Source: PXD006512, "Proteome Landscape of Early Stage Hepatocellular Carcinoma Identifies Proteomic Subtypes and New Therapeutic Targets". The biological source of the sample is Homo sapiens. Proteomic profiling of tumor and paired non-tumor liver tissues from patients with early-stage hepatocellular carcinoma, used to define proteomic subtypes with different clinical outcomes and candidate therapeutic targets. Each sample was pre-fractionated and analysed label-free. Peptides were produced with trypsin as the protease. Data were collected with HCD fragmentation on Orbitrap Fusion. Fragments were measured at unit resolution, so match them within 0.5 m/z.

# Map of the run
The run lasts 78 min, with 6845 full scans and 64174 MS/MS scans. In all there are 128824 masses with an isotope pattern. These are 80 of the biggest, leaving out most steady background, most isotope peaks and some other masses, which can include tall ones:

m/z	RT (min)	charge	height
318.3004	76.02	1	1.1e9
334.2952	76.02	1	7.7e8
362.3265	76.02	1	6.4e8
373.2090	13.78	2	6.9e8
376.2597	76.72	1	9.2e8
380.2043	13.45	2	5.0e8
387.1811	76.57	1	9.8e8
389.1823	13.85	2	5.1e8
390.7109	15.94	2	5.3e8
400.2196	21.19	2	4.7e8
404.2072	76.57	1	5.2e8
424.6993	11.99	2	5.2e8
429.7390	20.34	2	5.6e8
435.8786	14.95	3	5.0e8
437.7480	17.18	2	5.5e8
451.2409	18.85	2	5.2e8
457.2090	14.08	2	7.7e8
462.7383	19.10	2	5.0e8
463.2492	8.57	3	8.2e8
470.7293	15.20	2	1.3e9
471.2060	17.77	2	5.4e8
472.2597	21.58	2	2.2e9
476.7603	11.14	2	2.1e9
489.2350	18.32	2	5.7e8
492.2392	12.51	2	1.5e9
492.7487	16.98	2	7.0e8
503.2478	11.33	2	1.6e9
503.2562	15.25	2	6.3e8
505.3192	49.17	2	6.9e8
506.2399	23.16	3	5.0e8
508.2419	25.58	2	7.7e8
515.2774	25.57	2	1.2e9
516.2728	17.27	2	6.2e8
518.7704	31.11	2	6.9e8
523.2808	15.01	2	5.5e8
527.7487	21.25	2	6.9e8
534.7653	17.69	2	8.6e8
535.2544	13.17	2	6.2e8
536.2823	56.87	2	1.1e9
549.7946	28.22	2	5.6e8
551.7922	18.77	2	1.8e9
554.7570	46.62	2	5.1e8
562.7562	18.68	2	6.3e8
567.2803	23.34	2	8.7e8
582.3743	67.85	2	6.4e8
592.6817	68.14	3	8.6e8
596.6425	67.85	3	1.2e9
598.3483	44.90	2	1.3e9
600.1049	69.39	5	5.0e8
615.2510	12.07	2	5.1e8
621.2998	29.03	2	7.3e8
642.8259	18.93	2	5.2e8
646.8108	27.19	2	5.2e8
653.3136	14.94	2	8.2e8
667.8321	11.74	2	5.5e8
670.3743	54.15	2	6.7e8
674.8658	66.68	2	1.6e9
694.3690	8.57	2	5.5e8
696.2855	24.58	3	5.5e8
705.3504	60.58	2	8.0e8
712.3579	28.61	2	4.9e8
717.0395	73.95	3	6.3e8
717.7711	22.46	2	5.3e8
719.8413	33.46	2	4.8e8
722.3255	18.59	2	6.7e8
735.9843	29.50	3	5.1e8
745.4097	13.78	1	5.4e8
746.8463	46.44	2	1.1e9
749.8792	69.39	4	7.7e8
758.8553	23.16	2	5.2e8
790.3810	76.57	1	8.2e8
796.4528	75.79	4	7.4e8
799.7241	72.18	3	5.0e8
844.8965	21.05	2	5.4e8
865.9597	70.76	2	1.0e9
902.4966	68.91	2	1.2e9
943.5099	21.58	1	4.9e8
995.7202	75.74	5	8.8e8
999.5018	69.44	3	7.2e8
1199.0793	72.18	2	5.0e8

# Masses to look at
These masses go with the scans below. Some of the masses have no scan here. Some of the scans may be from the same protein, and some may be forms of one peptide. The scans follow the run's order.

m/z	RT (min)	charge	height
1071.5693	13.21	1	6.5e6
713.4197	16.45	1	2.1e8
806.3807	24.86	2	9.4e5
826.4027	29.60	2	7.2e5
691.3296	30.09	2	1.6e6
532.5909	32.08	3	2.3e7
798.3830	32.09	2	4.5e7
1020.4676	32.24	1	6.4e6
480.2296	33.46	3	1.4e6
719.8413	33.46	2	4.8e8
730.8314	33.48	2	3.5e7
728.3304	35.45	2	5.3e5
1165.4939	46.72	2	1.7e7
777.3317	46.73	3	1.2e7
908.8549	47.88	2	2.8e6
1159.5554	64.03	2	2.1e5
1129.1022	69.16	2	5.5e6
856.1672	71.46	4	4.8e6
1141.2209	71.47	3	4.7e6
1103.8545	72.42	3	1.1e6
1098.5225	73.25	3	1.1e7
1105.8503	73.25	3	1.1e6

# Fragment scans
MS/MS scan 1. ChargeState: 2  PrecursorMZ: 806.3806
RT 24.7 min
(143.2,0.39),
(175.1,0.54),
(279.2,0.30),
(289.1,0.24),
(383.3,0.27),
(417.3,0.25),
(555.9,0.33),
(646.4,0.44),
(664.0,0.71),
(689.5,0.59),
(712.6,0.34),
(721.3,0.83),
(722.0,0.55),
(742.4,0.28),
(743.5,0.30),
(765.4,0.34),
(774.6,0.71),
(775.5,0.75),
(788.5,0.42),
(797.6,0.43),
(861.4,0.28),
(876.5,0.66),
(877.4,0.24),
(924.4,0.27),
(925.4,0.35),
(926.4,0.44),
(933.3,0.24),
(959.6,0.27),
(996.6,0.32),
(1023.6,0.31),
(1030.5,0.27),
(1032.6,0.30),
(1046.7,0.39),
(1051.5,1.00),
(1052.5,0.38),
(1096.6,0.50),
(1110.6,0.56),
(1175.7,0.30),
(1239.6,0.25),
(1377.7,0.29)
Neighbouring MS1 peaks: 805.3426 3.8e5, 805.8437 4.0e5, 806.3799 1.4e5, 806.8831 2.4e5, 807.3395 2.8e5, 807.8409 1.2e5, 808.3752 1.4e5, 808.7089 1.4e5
ID: GLN[+0.9840]SESM[+15.9949]TEETLKR
Estimated probability: 95%
Not ruled out: -
Source protein: Carbamoyl-phosphate synthase [ammonia], mitochondrial (CPS1, P31327)
Peak assignments: 175.1 y1 | 646.4 y5 | 775.5 y6 | 876.5 y7 | 1023.6 y8 | 1110.6 y9 | 555.9 y9++ | 1239.6 y10 | 664.0 y11++ | 721.3 y12++ | 143.2 a2 | 797.6 precursor-H2O++ | 877.4 y7 iso1

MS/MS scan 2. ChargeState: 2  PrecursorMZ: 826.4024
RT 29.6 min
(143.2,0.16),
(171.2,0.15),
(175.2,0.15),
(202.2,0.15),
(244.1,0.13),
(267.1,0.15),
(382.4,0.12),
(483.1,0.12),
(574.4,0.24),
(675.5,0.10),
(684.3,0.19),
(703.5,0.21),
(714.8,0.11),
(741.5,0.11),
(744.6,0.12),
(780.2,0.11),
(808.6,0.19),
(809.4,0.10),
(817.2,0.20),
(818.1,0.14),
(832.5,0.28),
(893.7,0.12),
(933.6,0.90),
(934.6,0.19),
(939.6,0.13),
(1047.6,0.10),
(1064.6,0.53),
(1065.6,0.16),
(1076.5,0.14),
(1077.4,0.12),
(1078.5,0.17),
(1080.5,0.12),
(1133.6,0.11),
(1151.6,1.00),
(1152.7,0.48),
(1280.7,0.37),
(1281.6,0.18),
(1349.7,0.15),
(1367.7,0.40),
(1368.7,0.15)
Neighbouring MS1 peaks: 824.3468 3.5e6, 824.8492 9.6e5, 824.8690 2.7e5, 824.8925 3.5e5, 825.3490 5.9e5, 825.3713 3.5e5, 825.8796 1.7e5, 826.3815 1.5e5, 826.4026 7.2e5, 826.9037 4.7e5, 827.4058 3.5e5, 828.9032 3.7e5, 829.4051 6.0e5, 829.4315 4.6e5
Against scan 1, this peptide measures about 40.04 Da heavier. Recurring here: scan 1's y1. Shifted by that mass, divided by the ion's charge: that scan's y11++ to 684.3, y12++ to 741.5.
ID: GLNSESMTEETLK[+57.0215]R
Estimated probability: 70%
Not ruled out: -
Source protein: Carbamoyl-phosphate synthase [ammonia], mitochondrial (CPS1, P31327), if the peptide is right
Peak assignments: 175.2 y1 | 574.4 y4 | 703.5 y5 | 832.5 y6 | 933.6 y7 | 1064.6 y8 | 1151.6 y9 | 1280.7 y10 | 1367.7 y11 | 684.3 y11++ | 741.5 y12++ | 171.2 b2 | 1078.5 b10 | 1047.6 y8-NH3 | 1133.6 y9-H2O | 1349.7 y11-H2O | 675.5 y11-H2O++ | 267.1 b3-H2O | 143.2 a2 | 934.6 y7 iso1 | 1065.6 y8 iso1 | 1152.7 y9 iso1 | 1281.6 y10 iso1 | 1368.7 y11 iso1

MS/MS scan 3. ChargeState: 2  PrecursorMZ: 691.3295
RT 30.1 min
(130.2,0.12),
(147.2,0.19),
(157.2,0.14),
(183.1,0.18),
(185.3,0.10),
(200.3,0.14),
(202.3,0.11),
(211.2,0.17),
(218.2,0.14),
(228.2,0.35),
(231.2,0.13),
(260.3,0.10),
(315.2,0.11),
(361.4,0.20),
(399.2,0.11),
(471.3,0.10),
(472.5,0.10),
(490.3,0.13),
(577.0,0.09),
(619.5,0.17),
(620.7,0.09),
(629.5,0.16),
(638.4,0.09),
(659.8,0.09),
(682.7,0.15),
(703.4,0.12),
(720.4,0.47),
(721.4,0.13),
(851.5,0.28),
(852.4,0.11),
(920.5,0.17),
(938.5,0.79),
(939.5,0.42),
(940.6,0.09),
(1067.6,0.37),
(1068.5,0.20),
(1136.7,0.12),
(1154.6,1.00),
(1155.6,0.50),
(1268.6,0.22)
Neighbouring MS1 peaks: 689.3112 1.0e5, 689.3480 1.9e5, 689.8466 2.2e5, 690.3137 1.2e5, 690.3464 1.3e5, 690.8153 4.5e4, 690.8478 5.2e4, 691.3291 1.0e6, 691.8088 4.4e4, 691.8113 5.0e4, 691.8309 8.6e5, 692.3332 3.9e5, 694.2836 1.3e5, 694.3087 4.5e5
ID: LNSESMTEETLK
Estimated probability: 99%
Not ruled out: -
Source protein: Carbamoyl-phosphate synthase [ammonia], mitochondrial (CPS1, P31327)
Peak assignments: 147.2 y1 | 260.3 y2 | 361.4 y3 | 490.3 y4 | 619.5 y5 | 720.4 y6 | 851.5 y7 | 938.5 y8 | 1067.6 y9 | 1154.6 y10 | 1268.6 y11 | 228.2 b2 | 315.2 b3 | 130.2 y1-NH3 | 472.5 y4-H2O | 703.4 y6-NH3 | 920.5 y8-H2O | 211.2 b2-NH3 | 200.3 a2 | 682.7 precursor-H2O++ | 721.4 y6 iso1 | 852.4 y7 iso1 | 939.5 y8 iso1 | 1068.5 y9 iso1 | 1155.6 y10 iso1

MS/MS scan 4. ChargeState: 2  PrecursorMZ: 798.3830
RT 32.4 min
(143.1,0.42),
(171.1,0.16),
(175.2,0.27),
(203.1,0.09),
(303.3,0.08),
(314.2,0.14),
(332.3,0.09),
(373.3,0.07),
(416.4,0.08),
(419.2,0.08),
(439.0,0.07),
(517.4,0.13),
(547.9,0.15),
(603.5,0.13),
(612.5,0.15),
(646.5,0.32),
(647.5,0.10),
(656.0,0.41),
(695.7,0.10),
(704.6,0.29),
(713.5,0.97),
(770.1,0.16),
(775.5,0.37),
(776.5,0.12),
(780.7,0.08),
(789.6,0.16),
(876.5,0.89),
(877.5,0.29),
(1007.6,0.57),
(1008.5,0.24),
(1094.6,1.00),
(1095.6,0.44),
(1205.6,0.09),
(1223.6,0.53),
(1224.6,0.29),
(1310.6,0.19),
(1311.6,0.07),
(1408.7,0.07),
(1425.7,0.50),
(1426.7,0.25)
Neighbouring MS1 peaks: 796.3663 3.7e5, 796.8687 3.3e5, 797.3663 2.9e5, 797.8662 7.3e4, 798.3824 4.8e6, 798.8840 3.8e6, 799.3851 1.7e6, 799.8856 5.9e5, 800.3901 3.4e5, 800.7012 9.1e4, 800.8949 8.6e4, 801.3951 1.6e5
Compared with scan 1, the neutral mass is about 16.00 Da lighter. Recurring here: scan 1's y1, y5, y6 and y7. Shifted by that mass, divided by the ion's charge: that scan's y8 to 1007.6, y9 to 1094.6, y9++ to 547.9, y10 to 1223.6, y11++ to 656.0.
ID: GLN[+0.9840]SESMTEETLKR
Estimated probability: 98%
Not ruled out: -
Source protein: Carbamoyl-phosphate synthase [ammonia], mitochondrial (CPS1, P31327)
Peak assignments: 175.2 y1 | 303.3 y2 | 416.4 y3 | 517.4 y4 | 646.5 y5 | 775.5 y6 | 876.5 y7 | 439.0 y7++ | 1007.6 y8 | 1094.6 y9 | 547.9 y9++ | 1223.6 y10 | 612.5 y10++ | 1310.6 y11 | 656.0 y11++ | 1425.7 y12 | 713.5 y12++ | 770.1 y13++ | 171.1 b2 | 373.3 b4 | 1205.6 y10-H2O | 603.5 y10-H2O++ | 1408.7 y12-NH3 | 143.1 a2 | 789.6 precursor-H2O++ | 647.5 y5 iso1 | 776.5 y6 iso1 | 877.5 y7 iso1 | 1008.5 y8 iso1 | 1095.6 y9 iso1 | 1224.6 y10 iso1 | 1311.6 y11 iso1 | 1426.7 y12 iso1

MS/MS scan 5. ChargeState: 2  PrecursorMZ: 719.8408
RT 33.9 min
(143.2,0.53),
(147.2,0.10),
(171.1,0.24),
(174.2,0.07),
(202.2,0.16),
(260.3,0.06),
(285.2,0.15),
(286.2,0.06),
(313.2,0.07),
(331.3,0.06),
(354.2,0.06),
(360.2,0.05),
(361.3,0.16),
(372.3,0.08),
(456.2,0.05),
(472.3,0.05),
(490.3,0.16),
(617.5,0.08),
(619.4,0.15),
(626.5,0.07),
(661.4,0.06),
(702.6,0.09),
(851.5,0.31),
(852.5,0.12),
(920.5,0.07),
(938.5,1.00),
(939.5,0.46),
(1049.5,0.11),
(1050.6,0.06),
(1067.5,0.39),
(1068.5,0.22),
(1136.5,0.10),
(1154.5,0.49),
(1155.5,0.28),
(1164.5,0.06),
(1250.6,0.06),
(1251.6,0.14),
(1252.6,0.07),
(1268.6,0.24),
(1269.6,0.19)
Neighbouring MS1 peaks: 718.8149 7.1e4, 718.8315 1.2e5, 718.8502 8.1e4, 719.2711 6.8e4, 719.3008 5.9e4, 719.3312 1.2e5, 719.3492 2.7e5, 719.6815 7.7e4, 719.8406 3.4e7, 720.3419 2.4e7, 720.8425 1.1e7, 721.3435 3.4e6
Compared with scan 3, the neutral mass is about 57.02 Da heavier. Recurring here: scan 3's y3, y4, y5, y7, y8, y9, y10 and y11. Shifted by that mass: that scan's b2 to 285.2 (b3 here), b3 to 372.3 (b4 here).
ID: GLNSESMTEETLK
Estimated probability: 99%
Not ruled out: -
Source protein: Carbamoyl-phosphate synthase [ammonia], mitochondrial (CPS1, P31327)
Peak assignments: 147.2 y1 | 260.3 y2 | 361.3 y3 | 490.3 y4 | 619.4 y5 | 851.5 y7 | 938.5 y8 | 1067.5 y9 | 1154.5 y10 | 1268.6 y11 | 171.1 b2 | 285.2 b3 | 372.3 b4 | 472.3 y4-H2O | 920.5 y8-H2O | 1049.5 y9-H2O | 1136.5 y10-H2O | 1250.6 y11-H2O | 1251.6 y11-NH3 | 354.2 b4-H2O | 143.2 a2 | 852.5 y7 iso1 | 939.5 y8 iso1 | 1068.5 y9 iso1 | 1155.5 y10 iso1 | 1252.6 y11-NH3 iso1 | 1269.6 y11 iso1

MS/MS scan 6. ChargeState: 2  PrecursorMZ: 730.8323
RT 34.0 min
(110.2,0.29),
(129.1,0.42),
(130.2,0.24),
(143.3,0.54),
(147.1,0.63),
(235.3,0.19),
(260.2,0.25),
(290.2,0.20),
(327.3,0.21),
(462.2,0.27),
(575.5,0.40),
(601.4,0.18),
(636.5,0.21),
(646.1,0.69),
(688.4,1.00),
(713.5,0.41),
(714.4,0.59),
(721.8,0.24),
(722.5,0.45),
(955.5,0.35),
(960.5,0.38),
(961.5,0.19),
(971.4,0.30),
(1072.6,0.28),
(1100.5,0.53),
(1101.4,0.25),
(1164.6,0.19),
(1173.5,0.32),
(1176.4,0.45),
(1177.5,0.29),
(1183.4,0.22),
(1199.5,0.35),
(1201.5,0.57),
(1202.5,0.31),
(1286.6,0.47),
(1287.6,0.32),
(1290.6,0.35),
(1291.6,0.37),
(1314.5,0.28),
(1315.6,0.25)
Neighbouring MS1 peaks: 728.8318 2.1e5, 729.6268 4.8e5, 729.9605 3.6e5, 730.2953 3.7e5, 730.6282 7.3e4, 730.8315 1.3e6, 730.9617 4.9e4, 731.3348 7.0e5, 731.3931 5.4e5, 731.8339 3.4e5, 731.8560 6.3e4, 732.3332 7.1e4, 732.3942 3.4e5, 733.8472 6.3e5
Against scan 5, the neutral mass is about 21.98 Da heavier. Shared peaks include scan 5's y1 and y2. Moved by the same mass: scan 5's y8 to 960.5, y10 to 1176.4, y11 to 1290.6.
ID: GLNSESMTEETLK plus a sodium ion in place of a proton (+21.982 Da), site not determined
Estimated probability: 90%
Not ruled out: -
Source protein: Carbamoyl-phosphate synthase [ammonia], mitochondrial (CPS1, P31327)
Peak assignments: 147.1 y1 | 260.2 y2 | 960.5 y8 | 1176.4 y10 | 1290.6 y11 | 646.1 y11++ | 971.4 b9 | 1100.5 b10 | 1201.5 b11 | 1314.5 b12 | 129.1 y1-H2O | 1183.4 b11-H2O | 143.3 a2 | 721.8 precursor-H2O++ | 961.5 y8 iso1 | 1101.4 b10 iso1 | 1177.5 y10 iso1 | 1202.5 b11 iso1 | 1315.6 b12 iso1

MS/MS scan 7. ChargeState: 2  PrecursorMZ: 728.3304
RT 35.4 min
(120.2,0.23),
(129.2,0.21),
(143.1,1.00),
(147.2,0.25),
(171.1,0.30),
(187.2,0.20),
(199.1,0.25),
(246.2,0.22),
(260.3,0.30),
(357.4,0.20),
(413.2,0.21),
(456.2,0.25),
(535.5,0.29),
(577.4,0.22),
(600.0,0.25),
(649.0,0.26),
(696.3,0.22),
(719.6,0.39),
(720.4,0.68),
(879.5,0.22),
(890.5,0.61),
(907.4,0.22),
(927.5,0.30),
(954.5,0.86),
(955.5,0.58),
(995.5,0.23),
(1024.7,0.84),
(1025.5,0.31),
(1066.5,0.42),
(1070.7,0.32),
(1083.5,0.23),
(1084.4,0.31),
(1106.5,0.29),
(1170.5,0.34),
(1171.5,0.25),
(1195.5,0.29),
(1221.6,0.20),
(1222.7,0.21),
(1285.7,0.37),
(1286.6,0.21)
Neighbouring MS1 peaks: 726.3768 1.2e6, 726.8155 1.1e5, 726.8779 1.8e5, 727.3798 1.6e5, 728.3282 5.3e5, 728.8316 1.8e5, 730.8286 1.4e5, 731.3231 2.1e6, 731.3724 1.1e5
Relative to scan 1, the neutral mass is about 156.10 Da lighter. Shifted by that mass: scan 1's y7 to 720.4 (y6 here), y9 to 954.5 (y8 here), y10 to 1083.5 (y9 here).
ID: GLN[+0.9840]SESM[+15.9949]TEETLK
Estimated probability: 95%
Not ruled out: -
Source protein: Carbamoyl-phosphate synthase [ammonia], mitochondrial (CPS1, P31327)
Peak assignments: 147.2 y1 | 260.3 y2 | 720.4 y6 | 954.5 y8 | 1083.5 y9 | 1170.5 y10 | 1285.7 y11 | 171.1 b2 | 143.1 a2 | 719.6 precursor-H2O++ | 955.5 y8 iso1 | 1171.5 y10 iso1 | 1286.6 y11 iso1

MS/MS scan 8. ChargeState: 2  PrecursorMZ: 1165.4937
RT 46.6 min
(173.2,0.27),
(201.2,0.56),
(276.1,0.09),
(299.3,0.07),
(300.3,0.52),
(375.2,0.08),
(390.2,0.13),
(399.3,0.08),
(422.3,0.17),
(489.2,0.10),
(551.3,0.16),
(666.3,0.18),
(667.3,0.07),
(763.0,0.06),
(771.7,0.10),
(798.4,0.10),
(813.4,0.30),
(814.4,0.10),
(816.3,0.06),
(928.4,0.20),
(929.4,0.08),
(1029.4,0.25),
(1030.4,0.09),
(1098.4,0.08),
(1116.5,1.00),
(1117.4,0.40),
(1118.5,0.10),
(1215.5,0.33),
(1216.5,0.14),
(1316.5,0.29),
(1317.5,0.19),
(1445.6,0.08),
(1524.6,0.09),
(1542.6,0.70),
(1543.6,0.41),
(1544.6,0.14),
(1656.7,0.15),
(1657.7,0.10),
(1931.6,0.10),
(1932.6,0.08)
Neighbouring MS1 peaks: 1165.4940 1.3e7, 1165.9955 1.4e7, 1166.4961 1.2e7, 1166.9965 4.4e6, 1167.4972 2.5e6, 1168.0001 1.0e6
ID: TVVVN[+0.9840]C[+57.0215]NPETVSTDFDEC[+57.0215]DK
Estimated probability: 65%
Not ruled out: TVVVNC[+57.0215]N[+0.9840]PETVSTDFDEC[+57.0215]DK, 30%
These differ only in where the modification sits.
Source protein: Carbamoyl-phosphate synthase [ammonia], mitochondrial (CPS1, P31327)
Peak assignments (best match): 422.3 y3 | 551.3 y4 | 666.3 y5 | 813.4 y6 | 928.4 y7 | 1029.4 y8 | 1116.5 y9 | 1215.5 y10 | 1316.5 y11 | 1445.6 y12 | 1542.6 y13 | 771.7 y13++ | 1656.7 y14 | 1931.6 y16 | 201.2 b2 | 300.3 b3 | 399.3 b4 | 1524.6 y13-H2O | 763.0 y13-H2O++ | 173.2 a2 | 1098.4 y9-H2O or b10-NH3 | 667.3 y5 iso1 | 814.4 y6 iso1 | 929.4 y7 iso1 | 1030.4 y8 iso1 | 1117.4 y9 iso1 | 1216.5 y10 iso1 | 1317.5 y11 iso1 | 1543.6 y13 iso1 | 1657.7 y14 iso1 | 1932.6 y16 iso1

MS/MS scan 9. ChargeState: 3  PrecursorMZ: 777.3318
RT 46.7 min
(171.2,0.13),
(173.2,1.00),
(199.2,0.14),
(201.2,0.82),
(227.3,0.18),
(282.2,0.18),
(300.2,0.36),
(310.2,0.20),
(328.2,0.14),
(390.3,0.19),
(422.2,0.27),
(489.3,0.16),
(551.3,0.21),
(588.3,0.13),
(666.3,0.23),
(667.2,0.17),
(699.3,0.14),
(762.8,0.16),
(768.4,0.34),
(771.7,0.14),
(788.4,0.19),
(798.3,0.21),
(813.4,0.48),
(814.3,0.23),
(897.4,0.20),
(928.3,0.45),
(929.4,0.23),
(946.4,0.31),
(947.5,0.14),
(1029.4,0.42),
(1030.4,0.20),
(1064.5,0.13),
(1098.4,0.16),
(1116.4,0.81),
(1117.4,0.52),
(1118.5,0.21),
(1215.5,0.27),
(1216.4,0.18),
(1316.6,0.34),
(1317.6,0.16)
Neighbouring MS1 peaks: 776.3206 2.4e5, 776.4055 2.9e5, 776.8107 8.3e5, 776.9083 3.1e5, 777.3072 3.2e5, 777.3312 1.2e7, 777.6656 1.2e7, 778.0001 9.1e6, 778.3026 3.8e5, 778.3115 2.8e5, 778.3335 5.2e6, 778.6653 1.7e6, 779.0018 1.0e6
ID: TVVVNC[+57.0215]N[+0.9840]PETVSTDFDEC[+57.0215]DK
Estimated probability: 50%
Not ruled out: TVVVN[+0.9840]C[+57.0215]NPETVSTDFDEC[+57.0215]DK, 50%
These differ only in where the modification sits.
Source protein: Carbamoyl-phosphate synthase [ammonia], mitochondrial (CPS1, P31327)
Peak assignments (best match): 422.2 y3 | 551.3 y4 | 666.3 y5 | 813.4 y6 | 928.3 y7 | 1029.4 y8 | 1116.4 y9 | 1215.5 y10 | 1316.6 y11 | 201.2 b2 | 300.2 b3 | 788.4 b7 | 1098.4 y9-H2O | 282.2 b3-H2O | 173.2 a2 | 814.3 y6 iso1 | 929.4 y7 iso1 | 1030.4 y8 iso1 | 1117.4 y9 iso1 | 1216.4 y10 iso1 | 1317.6 y11 iso1

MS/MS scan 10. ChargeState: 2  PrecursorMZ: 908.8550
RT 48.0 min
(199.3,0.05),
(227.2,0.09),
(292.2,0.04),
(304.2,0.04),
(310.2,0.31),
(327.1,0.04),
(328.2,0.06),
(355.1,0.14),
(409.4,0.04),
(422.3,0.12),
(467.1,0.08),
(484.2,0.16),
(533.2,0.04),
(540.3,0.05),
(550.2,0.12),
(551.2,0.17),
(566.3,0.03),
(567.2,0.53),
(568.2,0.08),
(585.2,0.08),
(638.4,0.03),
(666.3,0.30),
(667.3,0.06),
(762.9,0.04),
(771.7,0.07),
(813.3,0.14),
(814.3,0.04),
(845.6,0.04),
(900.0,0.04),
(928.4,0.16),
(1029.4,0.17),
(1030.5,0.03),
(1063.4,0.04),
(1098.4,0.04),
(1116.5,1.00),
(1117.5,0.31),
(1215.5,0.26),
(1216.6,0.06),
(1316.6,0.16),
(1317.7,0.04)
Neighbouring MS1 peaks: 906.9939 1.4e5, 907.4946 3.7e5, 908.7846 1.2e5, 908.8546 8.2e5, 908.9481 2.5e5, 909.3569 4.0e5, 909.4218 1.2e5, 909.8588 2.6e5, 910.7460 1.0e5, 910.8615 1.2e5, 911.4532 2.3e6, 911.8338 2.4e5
ID: C[+57.0215]NPETVSTDFDEC[+57.0215]DK
Estimated probability: 99%
Not ruled out: -
Source protein: Carbamoyl-phosphate synthase [ammonia], mitochondrial (CPS1, P31327)
Peak assignments: 422.3 y3 | 551.2 y4 | 666.3 y5 | 813.3 y6 | 928.4 y7 | 1029.4 y8 | 1116.5 y9 | 1215.5 y10 | 1316.6 y11 | 533.2 y4-H2O | 1098.4 y9-H2O | 762.9 y13-H2O++ | 355.1 b3-NH3 | 484.2 b4-NH3 | 585.2 b5-NH3 | 900.0 precursor-H2O++ | 667.3 y5 iso1 | 814.3 y6 iso1 | 1030.5 y8 iso1 | 1117.5 y9 iso1 | 1216.6 y10 iso1 | 1317.7 y11 iso1

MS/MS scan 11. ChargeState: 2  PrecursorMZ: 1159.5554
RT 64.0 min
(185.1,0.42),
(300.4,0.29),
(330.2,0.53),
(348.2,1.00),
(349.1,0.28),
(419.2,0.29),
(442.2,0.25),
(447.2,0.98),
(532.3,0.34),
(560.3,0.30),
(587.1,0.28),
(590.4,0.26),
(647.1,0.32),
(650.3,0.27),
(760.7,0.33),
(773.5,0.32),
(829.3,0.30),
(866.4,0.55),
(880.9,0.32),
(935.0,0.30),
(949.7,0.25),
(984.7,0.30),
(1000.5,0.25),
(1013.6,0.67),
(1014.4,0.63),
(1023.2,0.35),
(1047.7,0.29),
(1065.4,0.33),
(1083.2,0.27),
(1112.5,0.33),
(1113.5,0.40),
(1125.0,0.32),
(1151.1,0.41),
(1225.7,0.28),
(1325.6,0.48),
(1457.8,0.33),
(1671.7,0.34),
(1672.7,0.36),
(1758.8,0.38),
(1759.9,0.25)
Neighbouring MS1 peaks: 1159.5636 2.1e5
ID: PSYVLSGSAMNVVFSEDEMKK
Estimated probability: 99%
Not ruled out: -
Source protein: Carbamoyl-phosphate synthase [ammonia], mitochondrial (CPS1, P31327)
Peak assignments: 650.3 y5 | 866.4 y7 | 1013.6 y8 | 1112.5 y9 | 1325.6 y11 | 1671.7 y15 | 1758.8 y16 | 185.1 b2 | 348.2 b3 | 447.2 b4 | 560.3 b5 | 419.2 a4 | 532.3 a5 | 1672.7 y15 iso1 | 1759.9 y16 iso1

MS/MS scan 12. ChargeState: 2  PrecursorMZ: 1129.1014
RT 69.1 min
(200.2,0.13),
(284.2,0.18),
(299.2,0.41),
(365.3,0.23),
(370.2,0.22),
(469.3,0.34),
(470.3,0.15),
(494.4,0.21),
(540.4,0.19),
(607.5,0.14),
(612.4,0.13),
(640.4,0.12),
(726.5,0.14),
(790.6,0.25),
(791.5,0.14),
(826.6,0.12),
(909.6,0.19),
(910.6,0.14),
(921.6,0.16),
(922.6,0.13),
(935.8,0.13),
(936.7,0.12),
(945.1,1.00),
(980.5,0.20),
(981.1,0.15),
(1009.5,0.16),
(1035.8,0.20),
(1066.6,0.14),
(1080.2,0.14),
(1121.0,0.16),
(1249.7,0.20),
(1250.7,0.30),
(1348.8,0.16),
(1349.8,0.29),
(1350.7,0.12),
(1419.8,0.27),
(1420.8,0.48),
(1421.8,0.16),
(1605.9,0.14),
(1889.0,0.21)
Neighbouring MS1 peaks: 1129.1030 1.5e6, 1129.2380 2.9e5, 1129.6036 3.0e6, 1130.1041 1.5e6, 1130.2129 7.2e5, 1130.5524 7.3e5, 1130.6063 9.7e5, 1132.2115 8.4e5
ID: VAQAPWK[+57.0215]AVNTLNEALEFAK
Estimated probability: 70%
Not ruled out: -
Source protein: Carbamoyl-phosphate synthase [ammonia], mitochondrial (CPS1, P31327), if the peptide is right
Peak assignments: 365.3 y3 | 494.4 y4 | 607.5 y5 | 921.6 y8 | 1249.7 y11 | 1348.8 y12 | 1419.8 y13 | 299.2 b3 | 370.2 b4 | 909.6 b8 | 612.4 b11++ | 790.6 b14++ | 200.2 y2-H2O | 980.5 y17++ or a9 | 1121.0 precursor-NH3++

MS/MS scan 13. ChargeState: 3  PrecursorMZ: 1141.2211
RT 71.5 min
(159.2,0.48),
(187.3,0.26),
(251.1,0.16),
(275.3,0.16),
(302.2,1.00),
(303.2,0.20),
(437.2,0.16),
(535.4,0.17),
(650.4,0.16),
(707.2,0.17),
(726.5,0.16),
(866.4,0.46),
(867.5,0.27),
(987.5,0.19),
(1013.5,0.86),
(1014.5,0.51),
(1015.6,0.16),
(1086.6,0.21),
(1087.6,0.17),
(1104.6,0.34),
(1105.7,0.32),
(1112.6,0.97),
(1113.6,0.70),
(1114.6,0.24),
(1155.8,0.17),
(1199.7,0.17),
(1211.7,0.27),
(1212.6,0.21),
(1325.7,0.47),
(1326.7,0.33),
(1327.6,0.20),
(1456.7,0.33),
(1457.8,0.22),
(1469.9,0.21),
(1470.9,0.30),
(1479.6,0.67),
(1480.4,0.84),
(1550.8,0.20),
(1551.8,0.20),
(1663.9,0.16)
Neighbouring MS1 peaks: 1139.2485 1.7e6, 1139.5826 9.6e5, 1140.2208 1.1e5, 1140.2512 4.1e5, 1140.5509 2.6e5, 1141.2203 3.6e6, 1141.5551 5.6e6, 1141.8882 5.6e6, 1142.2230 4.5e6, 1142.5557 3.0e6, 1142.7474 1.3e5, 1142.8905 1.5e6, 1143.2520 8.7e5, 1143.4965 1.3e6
Relative to scan 11, this peptide measures about 1103.55 Da heavier. Shared peaks include scan 11's y5, y7, y8, y9 and y11. Moved by the same mass: that scan's b4 to 1550.8 (b13 here), b5 to 1663.9 (b14 here).
ID: SVDYPC[+57.0215]LLRPSYVLSGSAMNVVFSEDEMKK
Estimated probability: 99%
Not ruled out: -
Source protein: Carbamoyl-phosphate synthase [ammonia], mitochondrial (CPS1, P31327)
Peak assignments: 275.3 y2 | 535.4 y4 | 650.4 y5 | 866.4 y7 | 1013.5 y8 | 1112.6 y9 | 1211.7 y10 | 1325.7 y11 | 1456.7 y12 | 1479.6 y26++ | 187.3 b2 | 302.2 b3 | 1104.6 b9 | 726.5 b12++ | 1550.8 b13 | 1663.9 b14 | 1155.8 b21++ | 159.2 a2 | 437.2 a4 | 1086.6 b9-H2O or b29-H2O+++ | 867.5 y7 iso1 | 1014.5 y8 iso1 | 1113.6 y9 iso1 | 1212.6 y10 iso1 | 1326.7 y11 iso1 | 1457.8 y12 iso1 | 1551.8 b13 iso1

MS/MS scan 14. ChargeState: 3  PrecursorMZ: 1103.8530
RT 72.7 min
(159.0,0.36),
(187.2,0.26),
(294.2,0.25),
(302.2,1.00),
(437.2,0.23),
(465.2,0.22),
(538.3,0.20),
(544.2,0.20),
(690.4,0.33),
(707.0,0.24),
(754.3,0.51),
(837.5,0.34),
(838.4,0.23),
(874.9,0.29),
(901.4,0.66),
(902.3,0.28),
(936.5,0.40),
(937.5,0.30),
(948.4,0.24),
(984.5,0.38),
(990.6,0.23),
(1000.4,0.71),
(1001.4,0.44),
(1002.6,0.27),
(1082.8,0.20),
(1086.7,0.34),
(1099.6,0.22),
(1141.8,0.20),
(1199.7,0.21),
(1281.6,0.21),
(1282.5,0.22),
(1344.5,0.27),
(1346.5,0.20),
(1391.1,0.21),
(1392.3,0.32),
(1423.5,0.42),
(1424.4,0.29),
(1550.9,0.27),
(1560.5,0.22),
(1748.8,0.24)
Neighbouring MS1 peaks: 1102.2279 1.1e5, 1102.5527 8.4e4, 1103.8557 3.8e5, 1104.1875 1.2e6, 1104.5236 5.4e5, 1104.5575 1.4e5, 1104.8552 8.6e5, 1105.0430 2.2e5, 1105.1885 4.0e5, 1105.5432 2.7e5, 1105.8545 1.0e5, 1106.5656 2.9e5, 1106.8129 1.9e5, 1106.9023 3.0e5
Relative to scan 13, the neutral mass is about 112.10 Da lighter. The peaks in common include that scan's b2, b3 and b13. Shifted by that mass: that scan's y5 to 538.3 (y4 here), y7 to 754.3 (y6 here), y8 to 901.4 (y7 here), y9 to 1000.4 (y8 here), y10 to 1099.6 (y9 here).
ID: SVDYPC[+57.0215]LLRPSYVLSGSAMNVVFSEDEM[+15.9949]K
Estimated probability: 90%
Not ruled out: -
Source protein: Carbamoyl-phosphate synthase [ammonia], mitochondrial (CPS1, P31327)
Peak assignments: 294.2 y2 | 538.3 y4 | 754.3 y6 | 901.4 y7 | 1000.4 y8 | 1099.6 y9 | 1344.5 y11 | 1423.5 y25++ | 187.2 b2 | 302.2 b3 | 465.2 b4 | 1550.9 b13 | 1086.7 b9-H2O | 159.0 a2 | 437.2 a4 | 948.4 b8 or b17++ | 902.3 y7 iso1 | 1001.4 y8 iso1

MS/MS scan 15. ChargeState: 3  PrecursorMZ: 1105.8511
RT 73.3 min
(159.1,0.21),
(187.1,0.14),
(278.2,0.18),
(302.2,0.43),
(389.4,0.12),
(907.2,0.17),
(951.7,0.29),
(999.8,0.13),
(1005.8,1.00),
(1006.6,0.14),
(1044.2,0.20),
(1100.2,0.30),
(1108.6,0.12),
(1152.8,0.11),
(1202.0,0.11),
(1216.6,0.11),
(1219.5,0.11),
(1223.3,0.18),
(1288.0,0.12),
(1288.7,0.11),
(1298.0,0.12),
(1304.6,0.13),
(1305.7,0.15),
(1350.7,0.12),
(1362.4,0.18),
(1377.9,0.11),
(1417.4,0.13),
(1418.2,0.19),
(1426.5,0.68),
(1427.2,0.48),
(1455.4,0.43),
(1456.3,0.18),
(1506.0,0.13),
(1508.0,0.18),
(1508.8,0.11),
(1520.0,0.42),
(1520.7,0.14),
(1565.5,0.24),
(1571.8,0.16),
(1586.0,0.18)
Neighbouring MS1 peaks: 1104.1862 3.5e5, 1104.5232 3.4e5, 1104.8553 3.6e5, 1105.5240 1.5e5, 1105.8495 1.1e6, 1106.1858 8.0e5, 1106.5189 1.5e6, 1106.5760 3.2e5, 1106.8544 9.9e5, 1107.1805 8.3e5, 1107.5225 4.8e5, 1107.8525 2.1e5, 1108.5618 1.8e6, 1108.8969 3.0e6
Against scan 14, this peptide measures about 5.99 Da heavier. Recurring here: that scan's b2 and b3. Moved by the same mass, divided by the ion's charge: that scan's y7 to 907.2, y8 to 1006.6, y11 to 1350.7, y25++ to 1426.5.
ID: SVDYPC[+57.0215]LLRPSYVLSGSAMNVVFSEDEMK plus a sodium ion in place of a proton (+21.982 Da), site not determined
Estimated probability: 90%
Not ruled out: -
Source protein: Carbamoyl-phosphate synthase [ammonia], mitochondrial (CPS1, P31327)
Peak assignments: 278.2 y2 | 907.2 y7 | 1006.6 y8 | 1219.5 y10 | 1350.7 y11 | 1298.0 y23++ | 1426.5 y25++ | 1508.0 y26++ | 1005.8 y26+++ | 1044.2 y27+++ | 187.1 b2 | 302.2 b3 | 1288.7 b11 | 1455.4 b26++ | 1520.0 b27++ | 1417.4 y25-H2O++ | 159.1 a2 | 1377.9 y24++ or b25-H2O++ | 1565.5 y27++ or y14 | 1100.2 precursor-H2O+++

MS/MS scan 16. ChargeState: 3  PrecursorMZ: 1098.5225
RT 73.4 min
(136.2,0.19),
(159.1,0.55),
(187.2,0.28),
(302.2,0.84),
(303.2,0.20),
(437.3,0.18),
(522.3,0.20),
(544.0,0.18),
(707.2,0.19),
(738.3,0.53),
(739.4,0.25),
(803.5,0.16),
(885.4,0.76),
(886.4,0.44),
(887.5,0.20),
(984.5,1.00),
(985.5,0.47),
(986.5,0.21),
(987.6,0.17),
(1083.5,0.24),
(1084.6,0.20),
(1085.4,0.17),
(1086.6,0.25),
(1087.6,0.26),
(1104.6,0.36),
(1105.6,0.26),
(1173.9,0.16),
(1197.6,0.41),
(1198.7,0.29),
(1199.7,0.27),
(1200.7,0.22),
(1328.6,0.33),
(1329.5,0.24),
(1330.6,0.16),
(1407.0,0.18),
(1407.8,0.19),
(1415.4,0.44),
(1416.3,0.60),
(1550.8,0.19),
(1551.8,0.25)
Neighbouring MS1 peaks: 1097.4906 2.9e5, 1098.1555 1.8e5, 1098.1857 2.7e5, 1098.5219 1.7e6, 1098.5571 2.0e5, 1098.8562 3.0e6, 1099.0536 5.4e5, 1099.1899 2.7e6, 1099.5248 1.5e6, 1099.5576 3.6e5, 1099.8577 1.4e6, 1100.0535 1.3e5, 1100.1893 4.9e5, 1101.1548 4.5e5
Compared with scan 14, this peptide measures about 15.99 Da lighter. Shared peaks include scan 14's b2, b3 and b13. Moved by the same mass: that scan's y4 to 522.3, y6 to 738.3, y7 to 885.4, y8 to 984.5, y9 to 1083.5.
ID: SVDYPC[+57.0215]LLRPSYVLSGSAMNVVFSEDEMK
Estimated probability: 90%
Not ruled out: -
Source protein: Carbamoyl-phosphate synthase [ammonia], mitochondrial (CPS1, P31327)
Peak assignments: 522.3 y4 | 738.3 y6 | 885.4 y7 | 984.5 y8 | 1083.5 y9 | 1197.6 y10 | 1328.6 y11 | 1173.9 y21++ | 1415.4 y25++ | 187.2 b2 | 302.2 b3 | 1104.6 b9 | 1550.8 b13 | 159.1 a2 | 437.3 a4 | 1086.6 b9-H2O or y20-H2O++ | 136.2 imm(Y) | 739.4 y6 iso1 | 886.4 y7 iso1 | 985.5 y8 iso1 | 1084.6 y9 iso1 | 1105.6 b9 iso1 | 1198.7 y10 iso1 | 1329.5 y11 iso1

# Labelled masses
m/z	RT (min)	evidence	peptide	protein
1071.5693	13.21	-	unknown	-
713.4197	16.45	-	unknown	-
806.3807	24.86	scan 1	GLN[+0.9840]SESM[+15.9949]TEETLKR	CPS1
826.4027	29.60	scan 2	GLNSESMTEETLK[+57.0215]R (uncertain)	CPS1, if the peptide is right
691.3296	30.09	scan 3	LNSESMTEETLK	CPS1
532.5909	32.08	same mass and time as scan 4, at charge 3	GLN[+0.9840]SESMTEETLKR	CPS1
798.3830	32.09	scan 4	GLN[+0.9840]SESMTEETLKR	CPS1
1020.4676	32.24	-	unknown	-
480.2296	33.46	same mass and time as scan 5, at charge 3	GLNSESMTEETLK	CPS1
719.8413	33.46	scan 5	GLNSESMTEETLK	CPS1
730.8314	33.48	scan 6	GLNSESMTEETLK with a sodium ion in place of a proton (+21.982 Da) (unlocalised)	CPS1
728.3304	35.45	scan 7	GLN[+0.9840]SESM[+15.9949]TEETLK	CPS1
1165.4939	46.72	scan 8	TVVVN[+0.9840]C[+57.0215]NPETVSTDFDEC[+57.0215]DK (site uncertain)	CPS1
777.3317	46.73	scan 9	TVVVNC[+57.0215]N[+0.9840]PETVSTDFDEC[+57.0215]DK (site uncertain)	CPS1
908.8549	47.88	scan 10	C[+57.0215]NPETVSTDFDEC[+57.0215]DK	CPS1
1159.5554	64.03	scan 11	PSYVLSGSAMNVVFSEDEMKK	CPS1
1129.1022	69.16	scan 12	VAQAPWK[+57.0215]AVNTLNEALEFAK (uncertain)	CPS1, if the peptide is right
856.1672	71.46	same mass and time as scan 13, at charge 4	SVDYPC[+57.0215]LLRPSYVLSGSAMNVVFSEDEMKK	CPS1
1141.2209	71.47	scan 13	SVDYPC[+57.0215]LLRPSYVLSGSAMNVVFSEDEMKK	CPS1
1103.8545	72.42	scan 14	SVDYPC[+57.0215]LLRPSYVLSGSAMNVVFSEDEM[+15.9949]K	CPS1
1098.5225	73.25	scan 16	SVDYPC[+57.0215]LLRPSYVLSGSAMNVVFSEDEMK	CPS1
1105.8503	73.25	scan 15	SVDYPC[+57.0215]LLRPSYVLSGSAMNVVFSEDEMK plus a sodium ion in place of a proton (+21.982 Da), site not determined	CPS1

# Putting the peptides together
- Scans 1, 3, 4, 5, 6, 7, 8, 9, 10, 11, 13, 14, 15 and 16: 8 peptides of Carbamoyl-phosphate synthase [ammonia], mitochondrial (CPS1, P31327). These scans cover residues 893-906, 1010-1029 and 1121-1150 of its 1500 residues. Scans 2 and 12 may belong here too.